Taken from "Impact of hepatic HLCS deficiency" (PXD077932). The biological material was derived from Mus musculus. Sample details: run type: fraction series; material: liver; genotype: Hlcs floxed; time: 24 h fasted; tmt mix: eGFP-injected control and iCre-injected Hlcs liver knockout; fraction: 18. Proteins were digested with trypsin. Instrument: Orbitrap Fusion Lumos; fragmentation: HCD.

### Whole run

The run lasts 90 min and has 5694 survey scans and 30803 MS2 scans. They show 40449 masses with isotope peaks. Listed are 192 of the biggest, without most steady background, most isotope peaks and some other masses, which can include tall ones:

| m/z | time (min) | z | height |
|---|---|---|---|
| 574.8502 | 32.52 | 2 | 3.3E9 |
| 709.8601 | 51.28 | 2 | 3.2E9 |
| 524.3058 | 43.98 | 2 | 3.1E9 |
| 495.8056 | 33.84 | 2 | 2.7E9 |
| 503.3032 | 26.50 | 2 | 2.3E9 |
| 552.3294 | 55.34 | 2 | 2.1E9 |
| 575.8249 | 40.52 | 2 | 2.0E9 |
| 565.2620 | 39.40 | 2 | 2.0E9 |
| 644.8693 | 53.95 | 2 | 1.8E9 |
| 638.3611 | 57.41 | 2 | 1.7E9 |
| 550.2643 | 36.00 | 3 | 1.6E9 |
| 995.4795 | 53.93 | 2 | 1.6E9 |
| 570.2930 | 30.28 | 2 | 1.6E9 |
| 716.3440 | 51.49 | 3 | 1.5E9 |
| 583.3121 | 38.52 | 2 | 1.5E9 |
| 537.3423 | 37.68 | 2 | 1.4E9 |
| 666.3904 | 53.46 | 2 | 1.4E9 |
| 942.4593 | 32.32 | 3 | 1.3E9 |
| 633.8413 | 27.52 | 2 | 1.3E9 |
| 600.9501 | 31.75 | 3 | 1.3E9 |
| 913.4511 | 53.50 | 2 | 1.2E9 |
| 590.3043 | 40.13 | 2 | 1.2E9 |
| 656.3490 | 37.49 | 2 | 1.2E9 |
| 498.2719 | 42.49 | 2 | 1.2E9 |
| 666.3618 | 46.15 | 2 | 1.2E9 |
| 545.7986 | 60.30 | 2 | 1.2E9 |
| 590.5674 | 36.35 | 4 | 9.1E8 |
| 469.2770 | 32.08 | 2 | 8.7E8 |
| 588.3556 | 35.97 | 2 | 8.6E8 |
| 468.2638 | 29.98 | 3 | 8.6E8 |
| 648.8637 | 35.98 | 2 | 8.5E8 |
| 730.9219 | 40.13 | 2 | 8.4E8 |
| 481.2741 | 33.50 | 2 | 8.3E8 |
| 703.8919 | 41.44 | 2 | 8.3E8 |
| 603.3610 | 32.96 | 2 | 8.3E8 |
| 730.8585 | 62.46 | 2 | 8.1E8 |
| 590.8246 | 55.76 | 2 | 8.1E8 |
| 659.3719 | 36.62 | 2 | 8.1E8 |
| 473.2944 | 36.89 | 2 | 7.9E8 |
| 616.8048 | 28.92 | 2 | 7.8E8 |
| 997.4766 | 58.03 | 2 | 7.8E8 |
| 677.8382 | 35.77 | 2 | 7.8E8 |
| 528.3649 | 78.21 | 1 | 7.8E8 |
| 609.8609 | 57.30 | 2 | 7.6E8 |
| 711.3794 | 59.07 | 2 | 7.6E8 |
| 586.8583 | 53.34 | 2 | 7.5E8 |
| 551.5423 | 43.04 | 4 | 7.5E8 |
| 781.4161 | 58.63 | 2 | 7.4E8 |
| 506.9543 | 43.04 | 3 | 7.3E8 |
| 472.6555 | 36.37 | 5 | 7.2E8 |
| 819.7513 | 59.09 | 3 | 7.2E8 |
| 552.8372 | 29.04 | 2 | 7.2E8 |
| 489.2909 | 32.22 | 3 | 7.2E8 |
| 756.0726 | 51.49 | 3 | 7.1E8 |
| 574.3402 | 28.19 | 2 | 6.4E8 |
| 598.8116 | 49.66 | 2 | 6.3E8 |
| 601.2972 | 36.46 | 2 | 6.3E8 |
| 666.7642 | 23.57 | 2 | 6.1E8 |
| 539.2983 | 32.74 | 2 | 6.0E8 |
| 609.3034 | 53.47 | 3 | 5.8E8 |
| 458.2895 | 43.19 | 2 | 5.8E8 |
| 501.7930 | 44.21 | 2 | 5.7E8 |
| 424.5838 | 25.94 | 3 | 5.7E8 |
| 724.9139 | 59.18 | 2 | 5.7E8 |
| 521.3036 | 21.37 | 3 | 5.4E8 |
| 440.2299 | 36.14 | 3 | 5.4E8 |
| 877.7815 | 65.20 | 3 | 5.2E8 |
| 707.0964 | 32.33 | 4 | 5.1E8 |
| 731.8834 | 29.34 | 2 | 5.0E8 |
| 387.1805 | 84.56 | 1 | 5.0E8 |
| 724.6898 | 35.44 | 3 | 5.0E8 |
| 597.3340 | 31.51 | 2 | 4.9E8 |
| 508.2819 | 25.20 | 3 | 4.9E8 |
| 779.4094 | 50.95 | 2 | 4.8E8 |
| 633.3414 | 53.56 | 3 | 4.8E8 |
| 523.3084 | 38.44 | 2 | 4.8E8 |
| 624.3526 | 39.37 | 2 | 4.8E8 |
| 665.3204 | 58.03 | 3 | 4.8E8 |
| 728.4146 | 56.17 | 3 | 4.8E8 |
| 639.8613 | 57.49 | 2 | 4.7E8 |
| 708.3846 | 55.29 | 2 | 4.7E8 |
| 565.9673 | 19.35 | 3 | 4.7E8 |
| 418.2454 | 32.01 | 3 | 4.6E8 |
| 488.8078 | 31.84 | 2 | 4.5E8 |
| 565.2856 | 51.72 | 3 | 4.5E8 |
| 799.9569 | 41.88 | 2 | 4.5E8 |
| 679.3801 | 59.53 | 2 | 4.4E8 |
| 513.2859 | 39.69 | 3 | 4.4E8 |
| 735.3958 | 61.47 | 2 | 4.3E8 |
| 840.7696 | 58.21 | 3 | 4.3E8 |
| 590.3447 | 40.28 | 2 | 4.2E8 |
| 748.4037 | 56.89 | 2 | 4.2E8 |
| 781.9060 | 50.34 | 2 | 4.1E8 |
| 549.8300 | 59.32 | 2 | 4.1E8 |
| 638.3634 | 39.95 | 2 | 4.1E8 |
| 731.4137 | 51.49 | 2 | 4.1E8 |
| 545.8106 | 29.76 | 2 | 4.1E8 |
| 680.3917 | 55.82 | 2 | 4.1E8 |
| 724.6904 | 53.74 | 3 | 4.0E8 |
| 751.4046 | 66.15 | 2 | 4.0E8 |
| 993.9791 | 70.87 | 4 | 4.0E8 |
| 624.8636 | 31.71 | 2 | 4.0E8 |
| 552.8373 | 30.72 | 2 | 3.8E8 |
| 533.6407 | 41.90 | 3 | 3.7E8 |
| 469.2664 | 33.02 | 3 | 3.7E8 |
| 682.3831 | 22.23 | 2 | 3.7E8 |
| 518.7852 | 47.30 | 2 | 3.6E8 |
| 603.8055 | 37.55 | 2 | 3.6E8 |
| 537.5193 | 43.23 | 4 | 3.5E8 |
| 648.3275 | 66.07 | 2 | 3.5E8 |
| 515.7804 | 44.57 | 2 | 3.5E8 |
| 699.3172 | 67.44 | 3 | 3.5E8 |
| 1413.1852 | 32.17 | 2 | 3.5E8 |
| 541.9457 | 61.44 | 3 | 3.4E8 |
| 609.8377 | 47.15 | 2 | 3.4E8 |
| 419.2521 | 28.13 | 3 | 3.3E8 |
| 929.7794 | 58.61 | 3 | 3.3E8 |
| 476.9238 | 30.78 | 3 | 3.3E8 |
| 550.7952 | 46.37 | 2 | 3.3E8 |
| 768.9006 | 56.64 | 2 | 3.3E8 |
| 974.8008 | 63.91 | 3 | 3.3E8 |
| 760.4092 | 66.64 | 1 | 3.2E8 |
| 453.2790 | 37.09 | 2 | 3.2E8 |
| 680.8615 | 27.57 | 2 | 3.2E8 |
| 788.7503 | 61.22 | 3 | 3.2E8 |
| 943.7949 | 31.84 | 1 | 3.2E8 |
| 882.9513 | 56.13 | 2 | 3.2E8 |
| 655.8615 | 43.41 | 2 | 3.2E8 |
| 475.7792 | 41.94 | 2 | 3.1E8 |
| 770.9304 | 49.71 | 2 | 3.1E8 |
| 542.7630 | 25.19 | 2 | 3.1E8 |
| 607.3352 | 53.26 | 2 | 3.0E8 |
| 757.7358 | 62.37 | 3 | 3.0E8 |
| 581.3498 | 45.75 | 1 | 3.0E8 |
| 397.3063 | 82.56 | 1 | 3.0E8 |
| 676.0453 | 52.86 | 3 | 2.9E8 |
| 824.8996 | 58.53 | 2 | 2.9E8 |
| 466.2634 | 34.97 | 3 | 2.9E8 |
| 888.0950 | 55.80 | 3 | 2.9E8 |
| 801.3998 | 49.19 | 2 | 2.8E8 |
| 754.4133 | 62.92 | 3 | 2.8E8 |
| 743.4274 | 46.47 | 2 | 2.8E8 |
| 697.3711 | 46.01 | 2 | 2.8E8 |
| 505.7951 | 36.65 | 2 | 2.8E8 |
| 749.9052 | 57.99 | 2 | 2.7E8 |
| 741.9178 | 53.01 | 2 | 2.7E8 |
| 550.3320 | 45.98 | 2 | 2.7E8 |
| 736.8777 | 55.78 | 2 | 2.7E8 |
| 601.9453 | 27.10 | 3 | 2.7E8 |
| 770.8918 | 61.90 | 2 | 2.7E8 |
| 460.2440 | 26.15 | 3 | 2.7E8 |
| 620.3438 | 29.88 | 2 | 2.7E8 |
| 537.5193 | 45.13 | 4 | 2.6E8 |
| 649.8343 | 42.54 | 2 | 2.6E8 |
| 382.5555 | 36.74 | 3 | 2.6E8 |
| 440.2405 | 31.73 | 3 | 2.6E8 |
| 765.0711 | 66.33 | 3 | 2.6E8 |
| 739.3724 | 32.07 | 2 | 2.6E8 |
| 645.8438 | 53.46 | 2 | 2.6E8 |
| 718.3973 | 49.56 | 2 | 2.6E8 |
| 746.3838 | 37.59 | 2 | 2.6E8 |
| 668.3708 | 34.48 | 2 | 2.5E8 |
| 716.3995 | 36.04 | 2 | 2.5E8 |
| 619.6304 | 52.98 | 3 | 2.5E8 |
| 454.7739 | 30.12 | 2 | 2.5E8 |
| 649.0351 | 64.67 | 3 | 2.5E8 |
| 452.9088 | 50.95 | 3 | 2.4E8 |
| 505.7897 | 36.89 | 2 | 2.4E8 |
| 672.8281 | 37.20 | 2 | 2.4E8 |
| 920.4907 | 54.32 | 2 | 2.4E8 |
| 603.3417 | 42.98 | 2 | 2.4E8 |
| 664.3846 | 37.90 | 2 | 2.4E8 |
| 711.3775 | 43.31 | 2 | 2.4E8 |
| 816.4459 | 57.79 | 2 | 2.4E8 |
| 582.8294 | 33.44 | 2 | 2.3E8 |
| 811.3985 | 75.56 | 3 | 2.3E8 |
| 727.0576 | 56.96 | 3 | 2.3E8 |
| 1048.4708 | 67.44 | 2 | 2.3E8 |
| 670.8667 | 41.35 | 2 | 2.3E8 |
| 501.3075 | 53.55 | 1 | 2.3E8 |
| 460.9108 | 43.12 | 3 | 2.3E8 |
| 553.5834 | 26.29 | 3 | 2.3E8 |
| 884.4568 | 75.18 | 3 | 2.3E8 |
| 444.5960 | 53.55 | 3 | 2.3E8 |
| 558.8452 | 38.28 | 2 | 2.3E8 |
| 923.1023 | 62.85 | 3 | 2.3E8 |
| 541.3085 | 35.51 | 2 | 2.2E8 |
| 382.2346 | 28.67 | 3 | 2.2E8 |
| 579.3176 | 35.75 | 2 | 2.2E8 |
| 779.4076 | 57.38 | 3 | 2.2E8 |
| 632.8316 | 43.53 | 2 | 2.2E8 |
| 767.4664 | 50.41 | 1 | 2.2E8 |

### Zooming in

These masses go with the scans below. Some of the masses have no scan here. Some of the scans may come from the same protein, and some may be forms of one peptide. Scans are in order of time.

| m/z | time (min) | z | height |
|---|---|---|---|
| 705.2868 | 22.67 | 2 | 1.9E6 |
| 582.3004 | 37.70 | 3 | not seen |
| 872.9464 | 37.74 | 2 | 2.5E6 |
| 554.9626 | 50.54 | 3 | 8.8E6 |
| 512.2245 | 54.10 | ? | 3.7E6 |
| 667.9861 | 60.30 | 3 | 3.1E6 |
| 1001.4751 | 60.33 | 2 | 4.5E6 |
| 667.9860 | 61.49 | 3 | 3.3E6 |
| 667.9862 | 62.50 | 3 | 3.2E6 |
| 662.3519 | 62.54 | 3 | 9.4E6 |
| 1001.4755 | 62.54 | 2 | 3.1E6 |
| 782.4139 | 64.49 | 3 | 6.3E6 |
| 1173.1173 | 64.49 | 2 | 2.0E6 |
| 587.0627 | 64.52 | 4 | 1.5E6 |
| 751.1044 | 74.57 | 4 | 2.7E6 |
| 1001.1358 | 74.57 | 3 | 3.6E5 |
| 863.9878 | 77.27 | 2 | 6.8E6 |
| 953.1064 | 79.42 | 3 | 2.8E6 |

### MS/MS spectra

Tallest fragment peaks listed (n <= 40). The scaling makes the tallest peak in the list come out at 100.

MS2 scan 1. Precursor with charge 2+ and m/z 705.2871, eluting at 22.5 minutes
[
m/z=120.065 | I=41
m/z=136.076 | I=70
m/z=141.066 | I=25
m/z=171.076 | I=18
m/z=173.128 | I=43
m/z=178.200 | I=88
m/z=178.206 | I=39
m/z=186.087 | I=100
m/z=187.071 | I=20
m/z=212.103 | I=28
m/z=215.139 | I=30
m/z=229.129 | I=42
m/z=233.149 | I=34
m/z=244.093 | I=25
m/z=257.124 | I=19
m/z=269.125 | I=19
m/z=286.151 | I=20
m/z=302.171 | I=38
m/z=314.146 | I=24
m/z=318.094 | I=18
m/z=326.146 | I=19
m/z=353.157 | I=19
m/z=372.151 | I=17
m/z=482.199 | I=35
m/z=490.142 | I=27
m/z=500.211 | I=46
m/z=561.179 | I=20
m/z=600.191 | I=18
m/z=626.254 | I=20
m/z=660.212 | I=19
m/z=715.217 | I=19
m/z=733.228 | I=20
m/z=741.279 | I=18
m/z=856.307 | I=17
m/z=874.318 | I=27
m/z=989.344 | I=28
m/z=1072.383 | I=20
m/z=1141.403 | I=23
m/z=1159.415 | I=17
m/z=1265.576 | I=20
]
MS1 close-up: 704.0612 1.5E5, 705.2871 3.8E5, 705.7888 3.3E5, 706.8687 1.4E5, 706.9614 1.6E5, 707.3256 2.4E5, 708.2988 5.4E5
Sequence: AGGAGGEGSDDDTSLT
Conf.: secure
Protein: START domain-containing protein 10 (Stard10, Q9JMD3)
Assignments: 186.087 is b3 | 500.211 is b7 | 229.129 is a4 | 120.065 is y1 | 302.171 is y3-18 | 482.199 is b7-18 | 233.149 is y2 | 215.139 is y2-18 | 989.344 is b12 | 874.318 is b11 | 244.093 is GGE internal | 314.146 is b5 | 626.254 is b9-18 | 187.071 is GE internal | 286.151 is a5 | 1072.383 is b13-18 | 257.124 is b4 | 353.157 is b6-18 | 318.094 is SDD internal | 741.279 is b10-18 | 1159.415 is b14-18 | 856.307 is b11-18

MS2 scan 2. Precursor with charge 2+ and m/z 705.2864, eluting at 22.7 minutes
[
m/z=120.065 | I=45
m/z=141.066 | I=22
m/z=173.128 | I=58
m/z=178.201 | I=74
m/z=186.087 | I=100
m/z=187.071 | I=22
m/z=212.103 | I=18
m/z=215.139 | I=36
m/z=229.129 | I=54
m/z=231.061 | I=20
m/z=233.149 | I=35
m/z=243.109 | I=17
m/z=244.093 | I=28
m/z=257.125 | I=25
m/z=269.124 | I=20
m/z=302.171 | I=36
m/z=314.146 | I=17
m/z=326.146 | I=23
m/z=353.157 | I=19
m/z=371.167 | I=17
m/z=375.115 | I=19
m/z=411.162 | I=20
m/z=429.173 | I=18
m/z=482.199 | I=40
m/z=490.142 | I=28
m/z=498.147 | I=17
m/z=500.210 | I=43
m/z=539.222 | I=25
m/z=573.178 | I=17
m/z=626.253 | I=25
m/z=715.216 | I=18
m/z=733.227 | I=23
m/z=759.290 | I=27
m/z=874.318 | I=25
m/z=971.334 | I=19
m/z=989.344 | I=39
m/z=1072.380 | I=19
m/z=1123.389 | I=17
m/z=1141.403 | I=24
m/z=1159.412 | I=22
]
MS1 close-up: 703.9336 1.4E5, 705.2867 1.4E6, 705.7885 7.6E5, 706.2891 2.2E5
The same precursor as scan 1 and at about the same time. Recurring here: scan 1's b3, b4, b5, b7, b11, b12, y1 and y2.
Sequence: AGGAGGEGSDDDTSLT
Conf.: secure
Protein: START domain-containing protein 10 (Stard10, Q9JMD3)
Assignments: 186.087 is b3 | 229.129 is a4 | 120.065 is y1 | 500.210 is b7 | 482.199 is b7-18 | 989.344 is b12 | 215.139 is y2-18 | 302.171 is y3-18 | 233.149 is y2 | 244.093 is GGE internal | 759.290 is b10 | 874.318 is b11 | 539.222 is b8-18 | 257.125 is b4 | 626.253 is b9-18 | 1159.412 is b14-18 | 187.071 is GE internal | 231.061 is DD internal | 353.157 is b6-18 | 1072.380 is b13-18 | 375.115 is GSDD internal | 971.334 is b12-18 | 371.167 is b6 | 314.146 is b5 | 243.109 is GGAG internal

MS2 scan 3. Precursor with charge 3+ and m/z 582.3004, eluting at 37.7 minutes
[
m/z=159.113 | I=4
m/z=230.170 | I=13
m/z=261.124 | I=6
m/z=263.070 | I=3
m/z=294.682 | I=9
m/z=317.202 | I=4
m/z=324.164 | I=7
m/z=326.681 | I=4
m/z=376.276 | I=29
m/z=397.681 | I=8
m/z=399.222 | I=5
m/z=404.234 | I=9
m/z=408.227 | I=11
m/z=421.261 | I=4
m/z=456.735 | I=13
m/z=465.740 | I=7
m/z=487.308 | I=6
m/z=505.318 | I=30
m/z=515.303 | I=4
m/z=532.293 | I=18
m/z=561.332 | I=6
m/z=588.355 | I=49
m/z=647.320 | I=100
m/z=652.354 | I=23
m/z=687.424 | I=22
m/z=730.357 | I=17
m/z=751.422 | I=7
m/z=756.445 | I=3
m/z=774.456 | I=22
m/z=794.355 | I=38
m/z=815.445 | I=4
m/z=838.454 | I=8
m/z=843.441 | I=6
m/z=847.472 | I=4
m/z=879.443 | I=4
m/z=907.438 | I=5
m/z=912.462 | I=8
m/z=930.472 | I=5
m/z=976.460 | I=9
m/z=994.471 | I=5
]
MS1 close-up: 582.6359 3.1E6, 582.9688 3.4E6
Sequence: [TMT6plex]-SSQDM[Oxidation]LSVM[Oxidation]EK[TMT6plex]
Conf.: secure
Protein: Plasma protease C1 inhibitor (Serping1, P97290)
Assignments: 647.320 is b4 | 588.355 is y3-64 | 794.355 is b5 | 505.318 is y2 | 376.276 is y1 | 652.354 is y3 | 774.456 is y5-64 | 687.424 is y4-64 | 532.293 is b3 | 730.357 is b5-64 | 230.170 is whole tag | 294.682 is y3-64^2+ | 404.234 is b2 | 976.460 is b7-18 | 838.454 is y5 | 751.422 is y4 | 487.308 is y2-18 | 843.441 is b6-64 | 907.438 is b6 | 994.471 is b7 | 930.472 is b7-64 | 317.202 is b1 | 326.681 is y3^2+ | 879.443 is a6 | 263.070 is DM[Oxidation] internal

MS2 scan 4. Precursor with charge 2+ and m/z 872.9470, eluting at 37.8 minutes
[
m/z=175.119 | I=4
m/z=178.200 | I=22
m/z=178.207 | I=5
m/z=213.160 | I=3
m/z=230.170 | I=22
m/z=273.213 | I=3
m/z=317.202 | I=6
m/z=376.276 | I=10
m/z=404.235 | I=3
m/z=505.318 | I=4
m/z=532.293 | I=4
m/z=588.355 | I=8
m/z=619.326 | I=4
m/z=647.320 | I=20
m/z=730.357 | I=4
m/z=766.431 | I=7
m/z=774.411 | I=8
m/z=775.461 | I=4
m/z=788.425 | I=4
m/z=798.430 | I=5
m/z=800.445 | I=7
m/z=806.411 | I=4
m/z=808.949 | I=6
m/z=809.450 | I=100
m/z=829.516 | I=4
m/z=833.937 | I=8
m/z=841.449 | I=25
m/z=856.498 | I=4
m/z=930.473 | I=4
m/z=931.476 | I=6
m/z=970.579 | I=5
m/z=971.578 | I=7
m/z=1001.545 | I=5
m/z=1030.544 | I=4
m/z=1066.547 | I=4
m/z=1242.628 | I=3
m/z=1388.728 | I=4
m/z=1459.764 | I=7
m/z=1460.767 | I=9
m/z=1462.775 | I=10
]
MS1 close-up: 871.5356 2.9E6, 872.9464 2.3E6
Same neutral mass as scan 3, in a different charge state and at about the same time. Shared peaks include scan 3's b1, b2, b3, b4, y1 and y2.
Sequence: [TMT6plex]-SSQDM[Oxidation]LSVM[Oxidation]EK[TMT6plex]
Conf.: probable
Protein: Plasma protease C1 inhibitor (Serping1, P97290)
Assignments: 230.170 is whole tag | 647.320 is b4 | 376.276 is y1 | 588.355 is y3-64 | 317.202 is b1 | 532.293 is b3 | 730.357 is b5-64 | 619.326 is a4 | 505.318 is y2 | 930.473 is b7-64 | 404.235 is b2

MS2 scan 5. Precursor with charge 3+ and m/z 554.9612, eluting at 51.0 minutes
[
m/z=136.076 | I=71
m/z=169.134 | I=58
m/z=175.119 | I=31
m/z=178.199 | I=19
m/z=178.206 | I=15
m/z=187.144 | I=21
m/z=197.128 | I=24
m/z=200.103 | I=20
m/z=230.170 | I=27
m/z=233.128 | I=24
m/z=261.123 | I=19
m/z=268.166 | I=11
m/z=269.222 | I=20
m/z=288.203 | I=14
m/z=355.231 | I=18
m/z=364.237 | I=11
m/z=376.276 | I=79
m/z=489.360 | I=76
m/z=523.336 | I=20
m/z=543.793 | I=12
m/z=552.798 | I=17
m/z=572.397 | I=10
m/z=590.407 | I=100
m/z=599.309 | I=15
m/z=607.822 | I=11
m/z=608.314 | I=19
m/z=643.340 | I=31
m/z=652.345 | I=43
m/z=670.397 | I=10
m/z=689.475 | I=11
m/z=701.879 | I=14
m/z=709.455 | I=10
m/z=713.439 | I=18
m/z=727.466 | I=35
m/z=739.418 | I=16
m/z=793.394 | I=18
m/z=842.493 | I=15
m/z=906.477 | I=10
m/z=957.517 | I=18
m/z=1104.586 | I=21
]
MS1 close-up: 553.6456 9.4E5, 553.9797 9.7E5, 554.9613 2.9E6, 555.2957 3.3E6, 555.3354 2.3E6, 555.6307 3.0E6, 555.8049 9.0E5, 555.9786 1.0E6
Sequence: YPVAQFDDHTLK[TMT6plex]
Conf.: secure
Protein: Plasma protease C1 inhibitor (Serping1, P97290)
Assignments: 590.407 is y3 | 376.276 is y1 | 489.360 is y2 | 136.076 is imm(Y) | 169.134 is PV-28 internal | 652.345 is y9^2+ | 727.466 is y4 | 643.340 is y9-18^2+ | 230.170 is whole tag | 197.128 is PV internal | 233.128 is a2 | 1104.586 is y7 | 200.103 is AQ internal | 261.123 is b2 | 608.314 is y8-17^2+ | 957.517 is y6 | 355.231 is y4-18^2+ | 552.798 is y7^2+ | 842.493 is y5 | 701.879 is y10^2+ | 543.793 is y7-18^2+ | 364.237 is y4^2+ | 607.822 is y8-18^2+ | 268.166 is PVA internal | 709.455 is y4-18 | 572.397 is y3-18

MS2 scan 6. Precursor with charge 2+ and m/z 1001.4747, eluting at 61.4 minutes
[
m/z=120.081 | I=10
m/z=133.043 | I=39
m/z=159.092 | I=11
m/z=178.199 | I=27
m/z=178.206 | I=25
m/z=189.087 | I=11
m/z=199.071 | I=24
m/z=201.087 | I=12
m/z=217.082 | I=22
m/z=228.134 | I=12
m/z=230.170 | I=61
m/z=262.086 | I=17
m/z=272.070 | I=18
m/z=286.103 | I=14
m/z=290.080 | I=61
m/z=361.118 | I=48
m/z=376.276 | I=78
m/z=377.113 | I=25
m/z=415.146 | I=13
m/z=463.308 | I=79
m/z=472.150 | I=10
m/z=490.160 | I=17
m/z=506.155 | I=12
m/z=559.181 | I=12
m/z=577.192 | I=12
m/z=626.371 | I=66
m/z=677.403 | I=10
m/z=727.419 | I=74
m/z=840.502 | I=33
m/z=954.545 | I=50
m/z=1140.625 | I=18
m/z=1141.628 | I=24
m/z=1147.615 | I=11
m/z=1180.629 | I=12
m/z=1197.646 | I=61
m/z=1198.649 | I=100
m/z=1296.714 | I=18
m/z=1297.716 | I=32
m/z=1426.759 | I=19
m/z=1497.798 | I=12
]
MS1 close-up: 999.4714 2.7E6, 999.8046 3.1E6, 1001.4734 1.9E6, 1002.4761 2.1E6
Sequence: SEC[Carbamidomethyl]EAEVGWNLTYSK[TMT6plex]
Conf.: secure
Protein: START domain-containing protein 10 (Stard10, Q9JMD3)
Assignments: 463.308 is y2 | 376.276 is y1 | 727.419 is y4 | 626.371 is y3 | 230.170 is whole tag | 1197.646 is y8 | 290.080 is EC[Carbamidomethyl] internal | 954.545 is y6 | 361.118 is C[Carbamidomethyl]EA internal | 133.043 is imm(C(cam)) | 840.502 is y5 | 377.113 is b3 | 1141.628 is y7 13C | 199.071 is b2-18 | 217.082 is b2 | 272.070 is EC[Carbamidomethyl]-18 internal | 1140.625 is y7 | 1296.714 is y9 | 490.160 is EC[Carbamidomethyl]EA internal | 262.086 is EC[Carbamidomethyl]-28 internal | 577.192 is b5 | 1180.629 is y8-17 | 201.087 is EA internal | 559.181 is b5-18 | 228.134 is NL internal | 506.155 is b4 | 189.087 is a2 | 159.092 is imm(W)

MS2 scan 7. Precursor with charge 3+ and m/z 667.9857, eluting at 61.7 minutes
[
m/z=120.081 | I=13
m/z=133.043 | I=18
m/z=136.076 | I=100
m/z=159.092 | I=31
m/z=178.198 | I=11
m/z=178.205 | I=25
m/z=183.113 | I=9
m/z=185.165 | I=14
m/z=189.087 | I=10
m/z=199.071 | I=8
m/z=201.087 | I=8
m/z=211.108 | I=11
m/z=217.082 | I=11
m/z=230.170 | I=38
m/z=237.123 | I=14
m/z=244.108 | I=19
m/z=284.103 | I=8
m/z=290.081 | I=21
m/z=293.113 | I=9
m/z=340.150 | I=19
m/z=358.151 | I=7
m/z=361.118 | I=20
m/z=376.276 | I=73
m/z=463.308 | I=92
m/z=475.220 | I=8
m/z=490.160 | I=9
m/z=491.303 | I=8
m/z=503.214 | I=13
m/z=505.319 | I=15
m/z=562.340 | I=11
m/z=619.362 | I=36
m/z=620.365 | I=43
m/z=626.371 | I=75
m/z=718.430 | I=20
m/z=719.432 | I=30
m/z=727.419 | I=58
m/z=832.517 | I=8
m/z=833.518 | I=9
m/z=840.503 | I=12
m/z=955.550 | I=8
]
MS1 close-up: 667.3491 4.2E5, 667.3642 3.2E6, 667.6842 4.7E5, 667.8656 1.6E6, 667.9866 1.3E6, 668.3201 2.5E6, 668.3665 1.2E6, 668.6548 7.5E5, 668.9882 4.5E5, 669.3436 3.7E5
Same neutral mass as scan 6, in a different charge state and at about the same time. The peaks in common include that scan's b2, y1, y2, y3, y4 and y5.
Sequence: SEC[Carbamidomethyl]EAEVGWNLTYSK[TMT6plex]
Conf.: probable
Protein: START domain-containing protein 10 (Stard10, Q9JMD3)
Assignments: 136.076 is imm(Y) | 463.308 is y2 | 626.371 is y3 | 376.276 is y1 | 727.419 is y4 | 230.170 is whole tag | 159.092 is imm(W) | 290.081 is EC[Carbamidomethyl] internal | 361.118 is C[Carbamidomethyl]EA internal | 244.108 is GW internal | 133.043 is imm(C(cam)) | 840.503 is y5 | 217.082 is b2 | 189.087 is a2 | 490.160 is EC[Carbamidomethyl]EA internal | 199.071 is b2-18 | 201.087 is EA internal | 358.151 is GWN internal

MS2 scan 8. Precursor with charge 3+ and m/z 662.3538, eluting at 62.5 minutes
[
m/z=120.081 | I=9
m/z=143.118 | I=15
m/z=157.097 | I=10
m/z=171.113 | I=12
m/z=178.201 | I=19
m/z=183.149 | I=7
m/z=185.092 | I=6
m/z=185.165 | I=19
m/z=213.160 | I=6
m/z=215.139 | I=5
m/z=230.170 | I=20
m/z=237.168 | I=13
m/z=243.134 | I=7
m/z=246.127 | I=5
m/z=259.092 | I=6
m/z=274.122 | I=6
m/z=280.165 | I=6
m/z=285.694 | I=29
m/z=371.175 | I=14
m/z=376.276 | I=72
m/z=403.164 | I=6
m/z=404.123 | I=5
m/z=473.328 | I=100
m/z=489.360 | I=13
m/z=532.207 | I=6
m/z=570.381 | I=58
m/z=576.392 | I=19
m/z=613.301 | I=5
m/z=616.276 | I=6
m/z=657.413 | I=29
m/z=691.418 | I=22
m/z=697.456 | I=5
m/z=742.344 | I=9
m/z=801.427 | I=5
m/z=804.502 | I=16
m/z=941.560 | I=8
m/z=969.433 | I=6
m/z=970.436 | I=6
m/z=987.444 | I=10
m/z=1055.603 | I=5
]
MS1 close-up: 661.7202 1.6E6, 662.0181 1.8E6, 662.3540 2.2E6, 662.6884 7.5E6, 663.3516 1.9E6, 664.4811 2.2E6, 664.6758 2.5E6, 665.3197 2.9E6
Sequence: TGSPLC[Carbamidomethyl]IEEIEVSPPK[TMT6plex]
Conf.: probable
Protein: Alcohol dehydrogenase 4 (Class II), pi polypeptide (Adh4, Q496S1)
Assignments: 473.328 is y2 | 376.276 is y1 | 570.381 is y3 | 285.694 is y3^2+ | 657.413 is y4 | 230.170 is whole tag | 371.175 is PLC[Carbamidomethyl] internal | 237.168 is y2^2+ | 987.444 is b9 | 157.097 is SP-28 internal | 742.344 is PLC[Carbamidomethyl]IEE internal | 243.134 is IE internal | 616.276 is b6 | 185.092 is SP internal | 970.436 is b9-18 13C | 403.164 is C[Carbamidomethyl]IE internal | 532.207 is C[Carbamidomethyl]IEE internal | 969.433 is b9-18 | 274.122 is LC[Carbamidomethyl] internal | 259.092 is EE internal | 215.139 is IE-28 internal | 246.127 is LC[Carbamidomethyl]-28 internal | 613.301 is PLC[Carbamidomethyl]IE internal

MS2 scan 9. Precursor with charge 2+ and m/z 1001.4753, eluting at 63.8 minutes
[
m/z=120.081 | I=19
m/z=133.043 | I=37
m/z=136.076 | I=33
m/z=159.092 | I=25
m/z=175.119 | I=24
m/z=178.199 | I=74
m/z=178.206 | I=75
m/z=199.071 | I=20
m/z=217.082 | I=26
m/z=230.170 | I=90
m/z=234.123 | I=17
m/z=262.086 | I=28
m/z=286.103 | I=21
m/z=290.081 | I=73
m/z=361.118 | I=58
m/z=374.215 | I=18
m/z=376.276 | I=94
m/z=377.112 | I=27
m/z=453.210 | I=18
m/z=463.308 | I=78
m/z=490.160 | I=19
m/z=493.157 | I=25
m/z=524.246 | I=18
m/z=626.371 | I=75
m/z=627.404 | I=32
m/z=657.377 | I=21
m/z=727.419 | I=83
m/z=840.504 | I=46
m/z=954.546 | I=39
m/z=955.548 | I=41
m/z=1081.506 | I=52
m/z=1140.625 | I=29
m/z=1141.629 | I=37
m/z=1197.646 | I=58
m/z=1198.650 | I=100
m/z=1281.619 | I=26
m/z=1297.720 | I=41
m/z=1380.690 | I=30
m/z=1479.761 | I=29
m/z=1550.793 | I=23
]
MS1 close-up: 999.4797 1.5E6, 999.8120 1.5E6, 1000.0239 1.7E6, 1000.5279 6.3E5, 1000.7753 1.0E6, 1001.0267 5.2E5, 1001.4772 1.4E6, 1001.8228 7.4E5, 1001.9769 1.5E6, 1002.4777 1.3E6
Same neutral mass as scan 7, at another charge, but 2 min later. Recurring here: that scan's b2, y1, y2, y3, y4 and y5.
Sequence: SEC[Carbamidomethyl]EAEVGWNLTYSK[TMT6plex]
Conf.: secure
Protein: START domain-containing protein 10 (Stard10, Q9JMD3)
Assignments: 376.276 is y1 | 230.170 is whole tag | 727.419 is y4 | 463.308 is y2 | 626.371 is y3 | 361.118 is C[Carbamidomethyl]EA internal | 1197.646 is y8 | 840.504 is y5 | 955.548 is y6 13C | 954.546 is y6 | 1141.629 is y7 13C | 133.043 is imm(C(cam)) | 136.076 is imm(Y) | 1140.625 is y7 | 1479.761 is y11-17 | 377.112 is b3 | 217.082 is b2 | 159.092 is imm(W) | 199.071 is b2-18 | 490.160 is EC[Carbamidomethyl]EA internal

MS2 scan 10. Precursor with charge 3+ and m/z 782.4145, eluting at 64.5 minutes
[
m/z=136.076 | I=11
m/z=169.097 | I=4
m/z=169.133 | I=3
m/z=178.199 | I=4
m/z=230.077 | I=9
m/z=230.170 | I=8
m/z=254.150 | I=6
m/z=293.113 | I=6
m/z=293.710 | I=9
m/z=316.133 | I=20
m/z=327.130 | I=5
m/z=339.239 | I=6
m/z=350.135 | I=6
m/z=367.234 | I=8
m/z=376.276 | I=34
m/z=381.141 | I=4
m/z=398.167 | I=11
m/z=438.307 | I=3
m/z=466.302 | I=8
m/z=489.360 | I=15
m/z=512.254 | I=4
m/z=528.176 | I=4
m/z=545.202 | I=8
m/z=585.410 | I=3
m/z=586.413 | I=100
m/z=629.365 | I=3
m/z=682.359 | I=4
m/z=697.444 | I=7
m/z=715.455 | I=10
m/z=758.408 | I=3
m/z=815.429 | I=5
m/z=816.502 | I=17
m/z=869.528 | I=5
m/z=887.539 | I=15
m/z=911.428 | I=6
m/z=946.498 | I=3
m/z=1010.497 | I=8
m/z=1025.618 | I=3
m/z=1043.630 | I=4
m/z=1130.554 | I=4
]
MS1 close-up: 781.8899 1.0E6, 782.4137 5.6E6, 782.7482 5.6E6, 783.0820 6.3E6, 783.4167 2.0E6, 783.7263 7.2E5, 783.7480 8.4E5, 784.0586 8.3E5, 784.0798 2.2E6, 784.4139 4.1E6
Sequence: DNPAM[Oxidation]PVGLVYEGVATEPLK[TMT6plex]
Conf.: secure
Protein: Indoleamine 2,3-dioxygenase 2 (Ido2, Q8R0V5)
Assignments: 586.413 is y3 | 376.276 is y1 | 316.133 is PAM[Oxidation] internal | 816.502 is y5 | 887.539 is y6 | 489.360 is y2 | 136.076 is imm(Y) | 398.167 is b4 | 715.455 is y4 | 230.077 is b2 | 293.710 is y3^2+ | 230.170 is whole tag | 367.234 is PVGL internal | 545.202 is b5 | 1010.497 is b10 | 466.302 is PVGLV internal | 697.444 is y4-18 | 350.135 is YEG internal | 254.150 is PVG internal | 911.428 is b9 | 293.113 is YE internal | 869.528 is y6-18 | 327.130 is b3 | 528.176 is b5-17 | 1043.630 is y8 | 381.141 is b4-17 | 169.097 is PA internal | 512.254 is PAM[Oxidation]PV internal | 946.498 is b10-64 | 629.365 is PVGLVY internal | 1025.618 is y8-18

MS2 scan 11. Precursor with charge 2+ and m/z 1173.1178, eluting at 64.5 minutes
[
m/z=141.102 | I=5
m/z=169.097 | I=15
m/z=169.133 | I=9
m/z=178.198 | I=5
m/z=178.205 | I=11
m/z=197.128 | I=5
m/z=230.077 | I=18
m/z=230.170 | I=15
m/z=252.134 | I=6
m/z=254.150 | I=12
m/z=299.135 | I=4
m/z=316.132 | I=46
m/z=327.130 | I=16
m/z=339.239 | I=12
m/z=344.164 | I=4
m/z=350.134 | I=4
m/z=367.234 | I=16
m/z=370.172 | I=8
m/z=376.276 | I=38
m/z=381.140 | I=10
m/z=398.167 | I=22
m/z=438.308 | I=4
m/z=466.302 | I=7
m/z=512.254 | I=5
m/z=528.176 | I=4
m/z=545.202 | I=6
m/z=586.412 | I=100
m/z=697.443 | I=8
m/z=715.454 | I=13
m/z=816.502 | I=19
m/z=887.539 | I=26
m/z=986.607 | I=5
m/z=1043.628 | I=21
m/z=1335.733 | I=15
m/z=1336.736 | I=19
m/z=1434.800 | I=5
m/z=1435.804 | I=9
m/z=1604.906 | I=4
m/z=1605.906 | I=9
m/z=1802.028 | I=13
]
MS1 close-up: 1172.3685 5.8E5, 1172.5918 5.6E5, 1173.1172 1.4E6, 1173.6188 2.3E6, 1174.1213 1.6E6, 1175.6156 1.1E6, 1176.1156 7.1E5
Same neutral mass as scan 10, at another charge and at about the same time. Recurring here: scan 10's b4, b5, y1, y3, y4, y5, y6 and y8.
Sequence: DNPAM[Oxidation]PVGLVYEGVATEPLK[TMT6plex]
Conf.: secure
Protein: Indoleamine 2,3-dioxygenase 2 (Ido2, Q8R0V5)
Assignments: 586.412 is y3 | 316.132 is PAM[Oxidation] internal | 376.276 is y1 | 887.539 is y6 | 398.167 is b4 | 1043.628 is y8 | 816.502 is y5 | 1336.736 is y10 13C | 230.077 is b2 | 327.130 is b3 | 367.234 is PVGL internal | 230.170 is whole tag | 1335.733 is y10 | 169.097 is PA internal | 715.454 is y4 | 254.150 is PVG internal | 381.140 is b4-17 | 169.133 is PV-28 internal | 697.443 is y4-18 | 370.172 is a4 | 466.302 is PVGLV internal | 545.202 is b5 | 141.102 is PA-28 internal | 986.607 is y7 | 1434.800 is y11 | 512.254 is PAM[Oxidation]PV internal | 197.128 is PV internal | 528.176 is b5-17 | 1604.906 is y13 | 350.134 is YEG internal | 299.135 is a3 | 344.164 is M[Oxidation]PV internal

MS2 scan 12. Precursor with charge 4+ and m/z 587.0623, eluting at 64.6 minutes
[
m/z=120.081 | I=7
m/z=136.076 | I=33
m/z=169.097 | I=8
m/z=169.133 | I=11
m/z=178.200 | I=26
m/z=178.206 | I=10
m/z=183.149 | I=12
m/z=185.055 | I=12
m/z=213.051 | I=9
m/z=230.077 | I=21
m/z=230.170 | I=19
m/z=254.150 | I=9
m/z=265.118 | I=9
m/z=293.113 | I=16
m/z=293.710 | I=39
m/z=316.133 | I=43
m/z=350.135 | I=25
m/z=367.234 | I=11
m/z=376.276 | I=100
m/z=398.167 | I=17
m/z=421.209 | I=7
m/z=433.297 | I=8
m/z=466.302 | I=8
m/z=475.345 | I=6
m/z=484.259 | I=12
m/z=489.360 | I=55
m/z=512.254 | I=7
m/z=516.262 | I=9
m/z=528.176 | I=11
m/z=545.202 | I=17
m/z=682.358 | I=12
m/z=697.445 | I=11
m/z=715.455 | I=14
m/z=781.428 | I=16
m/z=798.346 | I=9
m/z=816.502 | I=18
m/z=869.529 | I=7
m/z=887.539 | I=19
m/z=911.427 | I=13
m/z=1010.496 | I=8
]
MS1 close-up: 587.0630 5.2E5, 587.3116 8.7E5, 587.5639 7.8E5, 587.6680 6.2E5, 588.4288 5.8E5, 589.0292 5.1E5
The same neutral mass as scan 11, in a different charge state and at about the same time. Shared peaks include scan 11's b2, b4, b5, y1, y4, y5 and y6.
Sequence: DNPAM[Oxidation]PVGLVYEGVATEPLK[TMT6plex]
Conf.: secure
Protein: Indoleamine 2,3-dioxygenase 2 (Ido2, Q8R0V5)
Assignments: 376.276 is y1 | 489.360 is y2 | 316.133 is PAM[Oxidation] internal | 293.710 is y3^2+ | 136.076 is imm(Y) | 350.135 is YEG internal | 230.077 is b2 | 230.170 is whole tag | 887.539 is y6 | 816.502 is y5 | 398.167 is b4 | 545.202 is b5 | 293.113 is YE internal | 715.455 is y4 | 911.427 is b9 | 367.234 is PVGL internal | 697.445 is y4-18 | 528.176 is b5-17 | 213.051 is b2-17 | 798.346 is b8 | 265.118 is YE-28 internal | 254.150 is PVG internal | 169.097 is PA internal | 466.302 is PVGLV internal | 1010.496 is b10 | 869.529 is y6-18 | 512.254 is PAM[Oxidation]PV internal

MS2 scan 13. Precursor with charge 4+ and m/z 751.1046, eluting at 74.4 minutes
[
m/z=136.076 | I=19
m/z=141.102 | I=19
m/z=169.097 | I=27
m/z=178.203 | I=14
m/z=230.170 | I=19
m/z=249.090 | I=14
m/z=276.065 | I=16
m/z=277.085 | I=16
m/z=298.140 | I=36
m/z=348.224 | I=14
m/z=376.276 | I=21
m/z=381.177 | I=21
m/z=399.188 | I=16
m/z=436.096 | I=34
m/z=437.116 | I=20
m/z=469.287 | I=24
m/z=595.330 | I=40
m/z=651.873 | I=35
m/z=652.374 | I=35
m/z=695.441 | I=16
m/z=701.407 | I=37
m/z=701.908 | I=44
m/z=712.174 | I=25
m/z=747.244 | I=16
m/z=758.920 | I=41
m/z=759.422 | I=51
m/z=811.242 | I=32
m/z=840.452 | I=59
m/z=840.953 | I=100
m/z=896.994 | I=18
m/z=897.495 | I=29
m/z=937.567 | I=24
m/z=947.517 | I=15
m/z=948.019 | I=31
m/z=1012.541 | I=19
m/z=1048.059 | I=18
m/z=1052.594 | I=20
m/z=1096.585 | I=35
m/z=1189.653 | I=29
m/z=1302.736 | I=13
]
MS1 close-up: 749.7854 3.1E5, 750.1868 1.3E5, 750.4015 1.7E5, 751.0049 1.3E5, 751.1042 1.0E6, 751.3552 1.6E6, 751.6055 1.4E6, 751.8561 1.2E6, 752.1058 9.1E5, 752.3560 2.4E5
Sequence: M[Oxidation]EC[Carbamidomethyl]C[Carbamidomethyl]DVPAETLYDVLHDIEYRK[TMT6plex]
Conf.: secure
Protein: START domain-containing protein 10 (Stard10, Q9JMD3)
Assignments: 840.953 is y11^2+ 13C | 840.452 is y11^2+ | 759.422 is y10^2+ 13C | 701.908 is y9^2+ 13C | 758.920 is y10^2+ | 595.330 is y7^2+ | 701.407 is y9^2+ | 298.140 is PAE internal | 652.374 is y8^2+ 13C | 651.873 is y8^2+ | 436.096 is C[Carbamidomethyl]C[Carbamidomethyl]D internal | 811.242 is b6 | 948.019 is y13^2+ 13C | 1189.653 is y7 | 897.495 is y12^2+ 13C | 169.097 is PA internal | 712.174 is b5 | 937.567 is y5 | 469.287 is y5^2+ | 376.276 is y1 | 1052.594 is y6 | 437.116 is b3 | 141.102 is PA-28 internal | 136.076 is imm(Y) | 230.170 is whole tag | 896.994 is y12^2+ | 695.441 is y3 | 747.244 is b6-64 | 276.065 is C[Carbamidomethyl]D internal | 277.085 is b2 | 399.188 is PAET internal | 947.517 is y13^2+ | 348.224 is y3^2+ | 249.090 is a2 | 1302.736 is y8

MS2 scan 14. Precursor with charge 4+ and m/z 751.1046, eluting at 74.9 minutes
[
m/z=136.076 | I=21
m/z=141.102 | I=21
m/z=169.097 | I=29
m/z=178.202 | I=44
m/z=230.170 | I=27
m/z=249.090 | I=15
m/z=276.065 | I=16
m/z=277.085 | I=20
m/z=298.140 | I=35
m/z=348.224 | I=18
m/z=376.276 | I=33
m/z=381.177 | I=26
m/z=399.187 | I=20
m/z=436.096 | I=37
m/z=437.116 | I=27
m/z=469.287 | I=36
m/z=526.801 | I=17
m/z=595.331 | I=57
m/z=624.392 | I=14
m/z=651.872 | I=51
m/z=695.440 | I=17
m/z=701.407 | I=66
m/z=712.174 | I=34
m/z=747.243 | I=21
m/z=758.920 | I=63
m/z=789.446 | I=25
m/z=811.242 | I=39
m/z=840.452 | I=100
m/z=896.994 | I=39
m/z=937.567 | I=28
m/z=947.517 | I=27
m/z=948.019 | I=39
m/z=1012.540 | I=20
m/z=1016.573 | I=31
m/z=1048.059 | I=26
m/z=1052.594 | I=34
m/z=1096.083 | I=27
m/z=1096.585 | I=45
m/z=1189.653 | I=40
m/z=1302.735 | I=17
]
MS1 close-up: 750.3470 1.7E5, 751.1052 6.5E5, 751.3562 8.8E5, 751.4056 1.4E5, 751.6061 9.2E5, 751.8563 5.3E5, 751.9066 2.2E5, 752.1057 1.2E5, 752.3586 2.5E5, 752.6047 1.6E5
The same precursor as scan 13 and at about the same time. The peaks in common include scan 13's y7^2+, y8, y8^2+, y9^2+, y10^2+, y11^2+, y12^2+ and y13^2+.
Sequence: M[Oxidation]EC[Carbamidomethyl]C[Carbamidomethyl]DVPAETLYDVLHDIEYRK[TMT6plex]
Conf.: secure
Protein: START domain-containing protein 10 (Stard10, Q9JMD3)
Assignments: 840.452 is y11^2+ | 701.407 is y9^2+ | 758.920 is y10^2+ | 595.331 is y7^2+ | 651.872 is y8^2+ | 1096.585 is y16^2+ 13C | 1189.653 is y7 | 811.242 is b6 | 896.994 is y12^2+ | 948.019 is y13^2+ 13C | 436.096 is C[Carbamidomethyl]C[Carbamidomethyl]D internal | 469.287 is y5^2+ | 298.140 is PAE internal | 1052.594 is y6 | 712.174 is b5 | 376.276 is y1 | 169.097 is PA internal | 937.567 is y5 | 230.170 is whole tag | 947.517 is y13^2+ | 1096.083 is y16^2+ | 437.116 is b3 | 136.076 is imm(Y) | 747.243 is b6-64 | 141.102 is PA-28 internal | 399.187 is PAET internal | 277.085 is b2 | 348.224 is y3^2+ | 1302.735 is y8 | 526.801 is y6^2+ | 695.440 is y3 | 276.065 is C[Carbamidomethyl]D internal | 249.090 is a2

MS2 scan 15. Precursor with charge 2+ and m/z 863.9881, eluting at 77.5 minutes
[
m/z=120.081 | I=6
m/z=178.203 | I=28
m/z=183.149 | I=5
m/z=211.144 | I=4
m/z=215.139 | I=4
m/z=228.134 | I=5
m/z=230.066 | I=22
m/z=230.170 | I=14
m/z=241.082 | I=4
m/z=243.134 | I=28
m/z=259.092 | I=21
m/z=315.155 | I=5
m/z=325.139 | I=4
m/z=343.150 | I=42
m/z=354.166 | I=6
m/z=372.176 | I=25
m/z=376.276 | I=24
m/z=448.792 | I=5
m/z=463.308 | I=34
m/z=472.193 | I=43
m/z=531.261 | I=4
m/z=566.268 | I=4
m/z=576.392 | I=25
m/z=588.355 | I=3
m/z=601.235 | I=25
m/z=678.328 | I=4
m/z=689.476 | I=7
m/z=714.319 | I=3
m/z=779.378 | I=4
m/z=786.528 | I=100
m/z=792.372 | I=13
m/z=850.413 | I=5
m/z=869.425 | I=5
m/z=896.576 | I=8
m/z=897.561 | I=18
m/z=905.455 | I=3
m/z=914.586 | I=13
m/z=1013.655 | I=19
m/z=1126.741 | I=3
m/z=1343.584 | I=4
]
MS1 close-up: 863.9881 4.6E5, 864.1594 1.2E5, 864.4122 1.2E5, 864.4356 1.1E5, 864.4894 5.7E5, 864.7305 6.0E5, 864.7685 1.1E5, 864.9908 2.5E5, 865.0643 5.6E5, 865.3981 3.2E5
Sequence: not identified

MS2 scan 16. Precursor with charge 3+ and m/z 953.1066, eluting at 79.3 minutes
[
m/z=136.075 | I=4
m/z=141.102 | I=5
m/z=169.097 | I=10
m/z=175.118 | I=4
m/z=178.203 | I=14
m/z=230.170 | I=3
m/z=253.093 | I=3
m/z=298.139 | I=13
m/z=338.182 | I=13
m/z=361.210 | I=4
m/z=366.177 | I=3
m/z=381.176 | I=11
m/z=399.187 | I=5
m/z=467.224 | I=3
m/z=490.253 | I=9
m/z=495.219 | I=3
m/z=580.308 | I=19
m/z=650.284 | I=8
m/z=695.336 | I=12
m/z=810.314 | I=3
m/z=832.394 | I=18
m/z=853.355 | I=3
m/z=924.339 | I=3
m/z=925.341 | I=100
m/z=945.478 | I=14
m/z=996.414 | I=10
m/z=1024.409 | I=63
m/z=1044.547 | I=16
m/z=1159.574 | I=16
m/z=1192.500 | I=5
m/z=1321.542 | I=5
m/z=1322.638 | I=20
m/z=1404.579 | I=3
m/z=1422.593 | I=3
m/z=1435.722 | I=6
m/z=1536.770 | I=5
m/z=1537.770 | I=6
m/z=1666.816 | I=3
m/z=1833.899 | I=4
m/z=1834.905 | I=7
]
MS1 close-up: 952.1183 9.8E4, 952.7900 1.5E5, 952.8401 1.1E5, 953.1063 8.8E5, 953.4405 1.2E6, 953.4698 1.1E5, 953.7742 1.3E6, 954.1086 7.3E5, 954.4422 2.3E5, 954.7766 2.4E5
Sequence: [TMT6plex]-MEC[Carbamidomethyl]C[Carbamidomethyl]DVPAETLYDVLHDIEYR
Conf.: secure
Protein: START domain-containing protein 10 (Stard10, Q9JMD3)
Assignments: 925.341 is b5 | 1024.409 is b6 | 1322.638 is y10 | 580.308 is y4 | 832.394 is y6 | 1044.547 is y8 | 1159.574 is y9 | 945.478 is y7 | 338.182 is y2 | 298.139 is PAE internal | 695.336 is y5 | 169.097 is PA internal | 996.414 is a6 | 490.253 is b2 | 650.284 is b3 | 1834.905 is y15 13C | 1435.722 is y11 | 1537.770 is y12 13C | 1192.500 is b8 | 399.187 is PAET internal | 141.102 is PA-28 internal | 1321.542 is b9 | 1536.770 is y12 | 175.118 is y1 | 136.075 is imm(Y) | 361.210 is b1 | 1833.899 is y15 | 230.170 is whole tag | 1404.579 is b10-18 | 253.093 is HD internal | 1422.593 is b10 | 810.314 is b4 | 467.224 is y3 | 366.177 is LHD internal | 495.219 is HDIE internal

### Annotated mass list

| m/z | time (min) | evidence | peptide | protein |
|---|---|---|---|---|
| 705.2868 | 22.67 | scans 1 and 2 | AGGAGGEGSDDDTSLT | Stard10 |
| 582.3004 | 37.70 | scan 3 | [TMT6plex]-SSQDM[Oxidation]LSVM[Oxidation]EK[TMT6plex] | Serping1 |
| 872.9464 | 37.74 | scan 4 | [TMT6plex]-SSQDM[Oxidation]LSVM[Oxidation]EK[TMT6plex] | Serping1 |
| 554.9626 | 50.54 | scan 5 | YPVAQFDDHTLK[TMT6plex] | Serping1 |
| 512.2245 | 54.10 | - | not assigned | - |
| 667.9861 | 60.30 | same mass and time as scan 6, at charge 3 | SEC[Carbamidomethyl]EAEVGWNLTYSK[TMT6plex] | Stard10 |
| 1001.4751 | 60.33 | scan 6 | SEC[Carbamidomethyl]EAEVGWNLTYSK[TMT6plex] | Stard10 |
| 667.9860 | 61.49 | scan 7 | SEC[Carbamidomethyl]EAEVGWNLTYSK[TMT6plex] | Stard10 |
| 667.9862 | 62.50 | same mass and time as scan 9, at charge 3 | SEC[Carbamidomethyl]EAEVGWNLTYSK[TMT6plex] | Stard10 |
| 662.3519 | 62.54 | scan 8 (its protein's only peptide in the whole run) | TGSPLC[Carbamidomethyl]IEEIEVSPPK[TMT6plex] | Adh4 (rests on one peptide) |
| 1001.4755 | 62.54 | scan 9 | SEC[Carbamidomethyl]EAEVGWNLTYSK[TMT6plex] | Stard10 |
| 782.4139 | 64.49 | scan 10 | DNPAM[Oxidation]PVGLVYEGVATEPLK[TMT6plex] | Ido2 |
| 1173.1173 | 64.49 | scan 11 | DNPAM[Oxidation]PVGLVYEGVATEPLK[TMT6plex] | Ido2 |
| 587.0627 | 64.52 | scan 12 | DNPAM[Oxidation]PVGLVYEGVATEPLK[TMT6plex] | Ido2 |
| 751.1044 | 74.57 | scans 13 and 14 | M[Oxidation]EC[Carbamidomethyl]C[Carbamidomethyl]DVPAETLYDVLHDIEYRK[TMT6plex] | Stard10 |
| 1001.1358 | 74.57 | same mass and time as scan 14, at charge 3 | M[Oxidation]EC[Carbamidomethyl]C[Carbamidomethyl]DVPAETLYDVLHDIEYRK[TMT6plex] | Stard10 |
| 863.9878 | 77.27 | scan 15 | not assigned | - |
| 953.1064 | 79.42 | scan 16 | [TMT6plex]-MEC[Carbamidomethyl]C[Carbamidomethyl]DVPAETLYDVLHDIEYR | Stard10 |

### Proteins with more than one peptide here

- Scans 1, 2, 6, 7, 9, 13, 14 and 16: 4 peptides of START domain-containing protein 10 (Stard10, Q9JMD3). These scans cover residues 35-49, 72-93 and 276-291 of its 291 residues.
- Scans 3, 4 and 5: 2 peptides of Plasma protease C1 inhibitor (Serping1, P97290). These scans cover residues 334-345 and 409-419 of its 504 residues.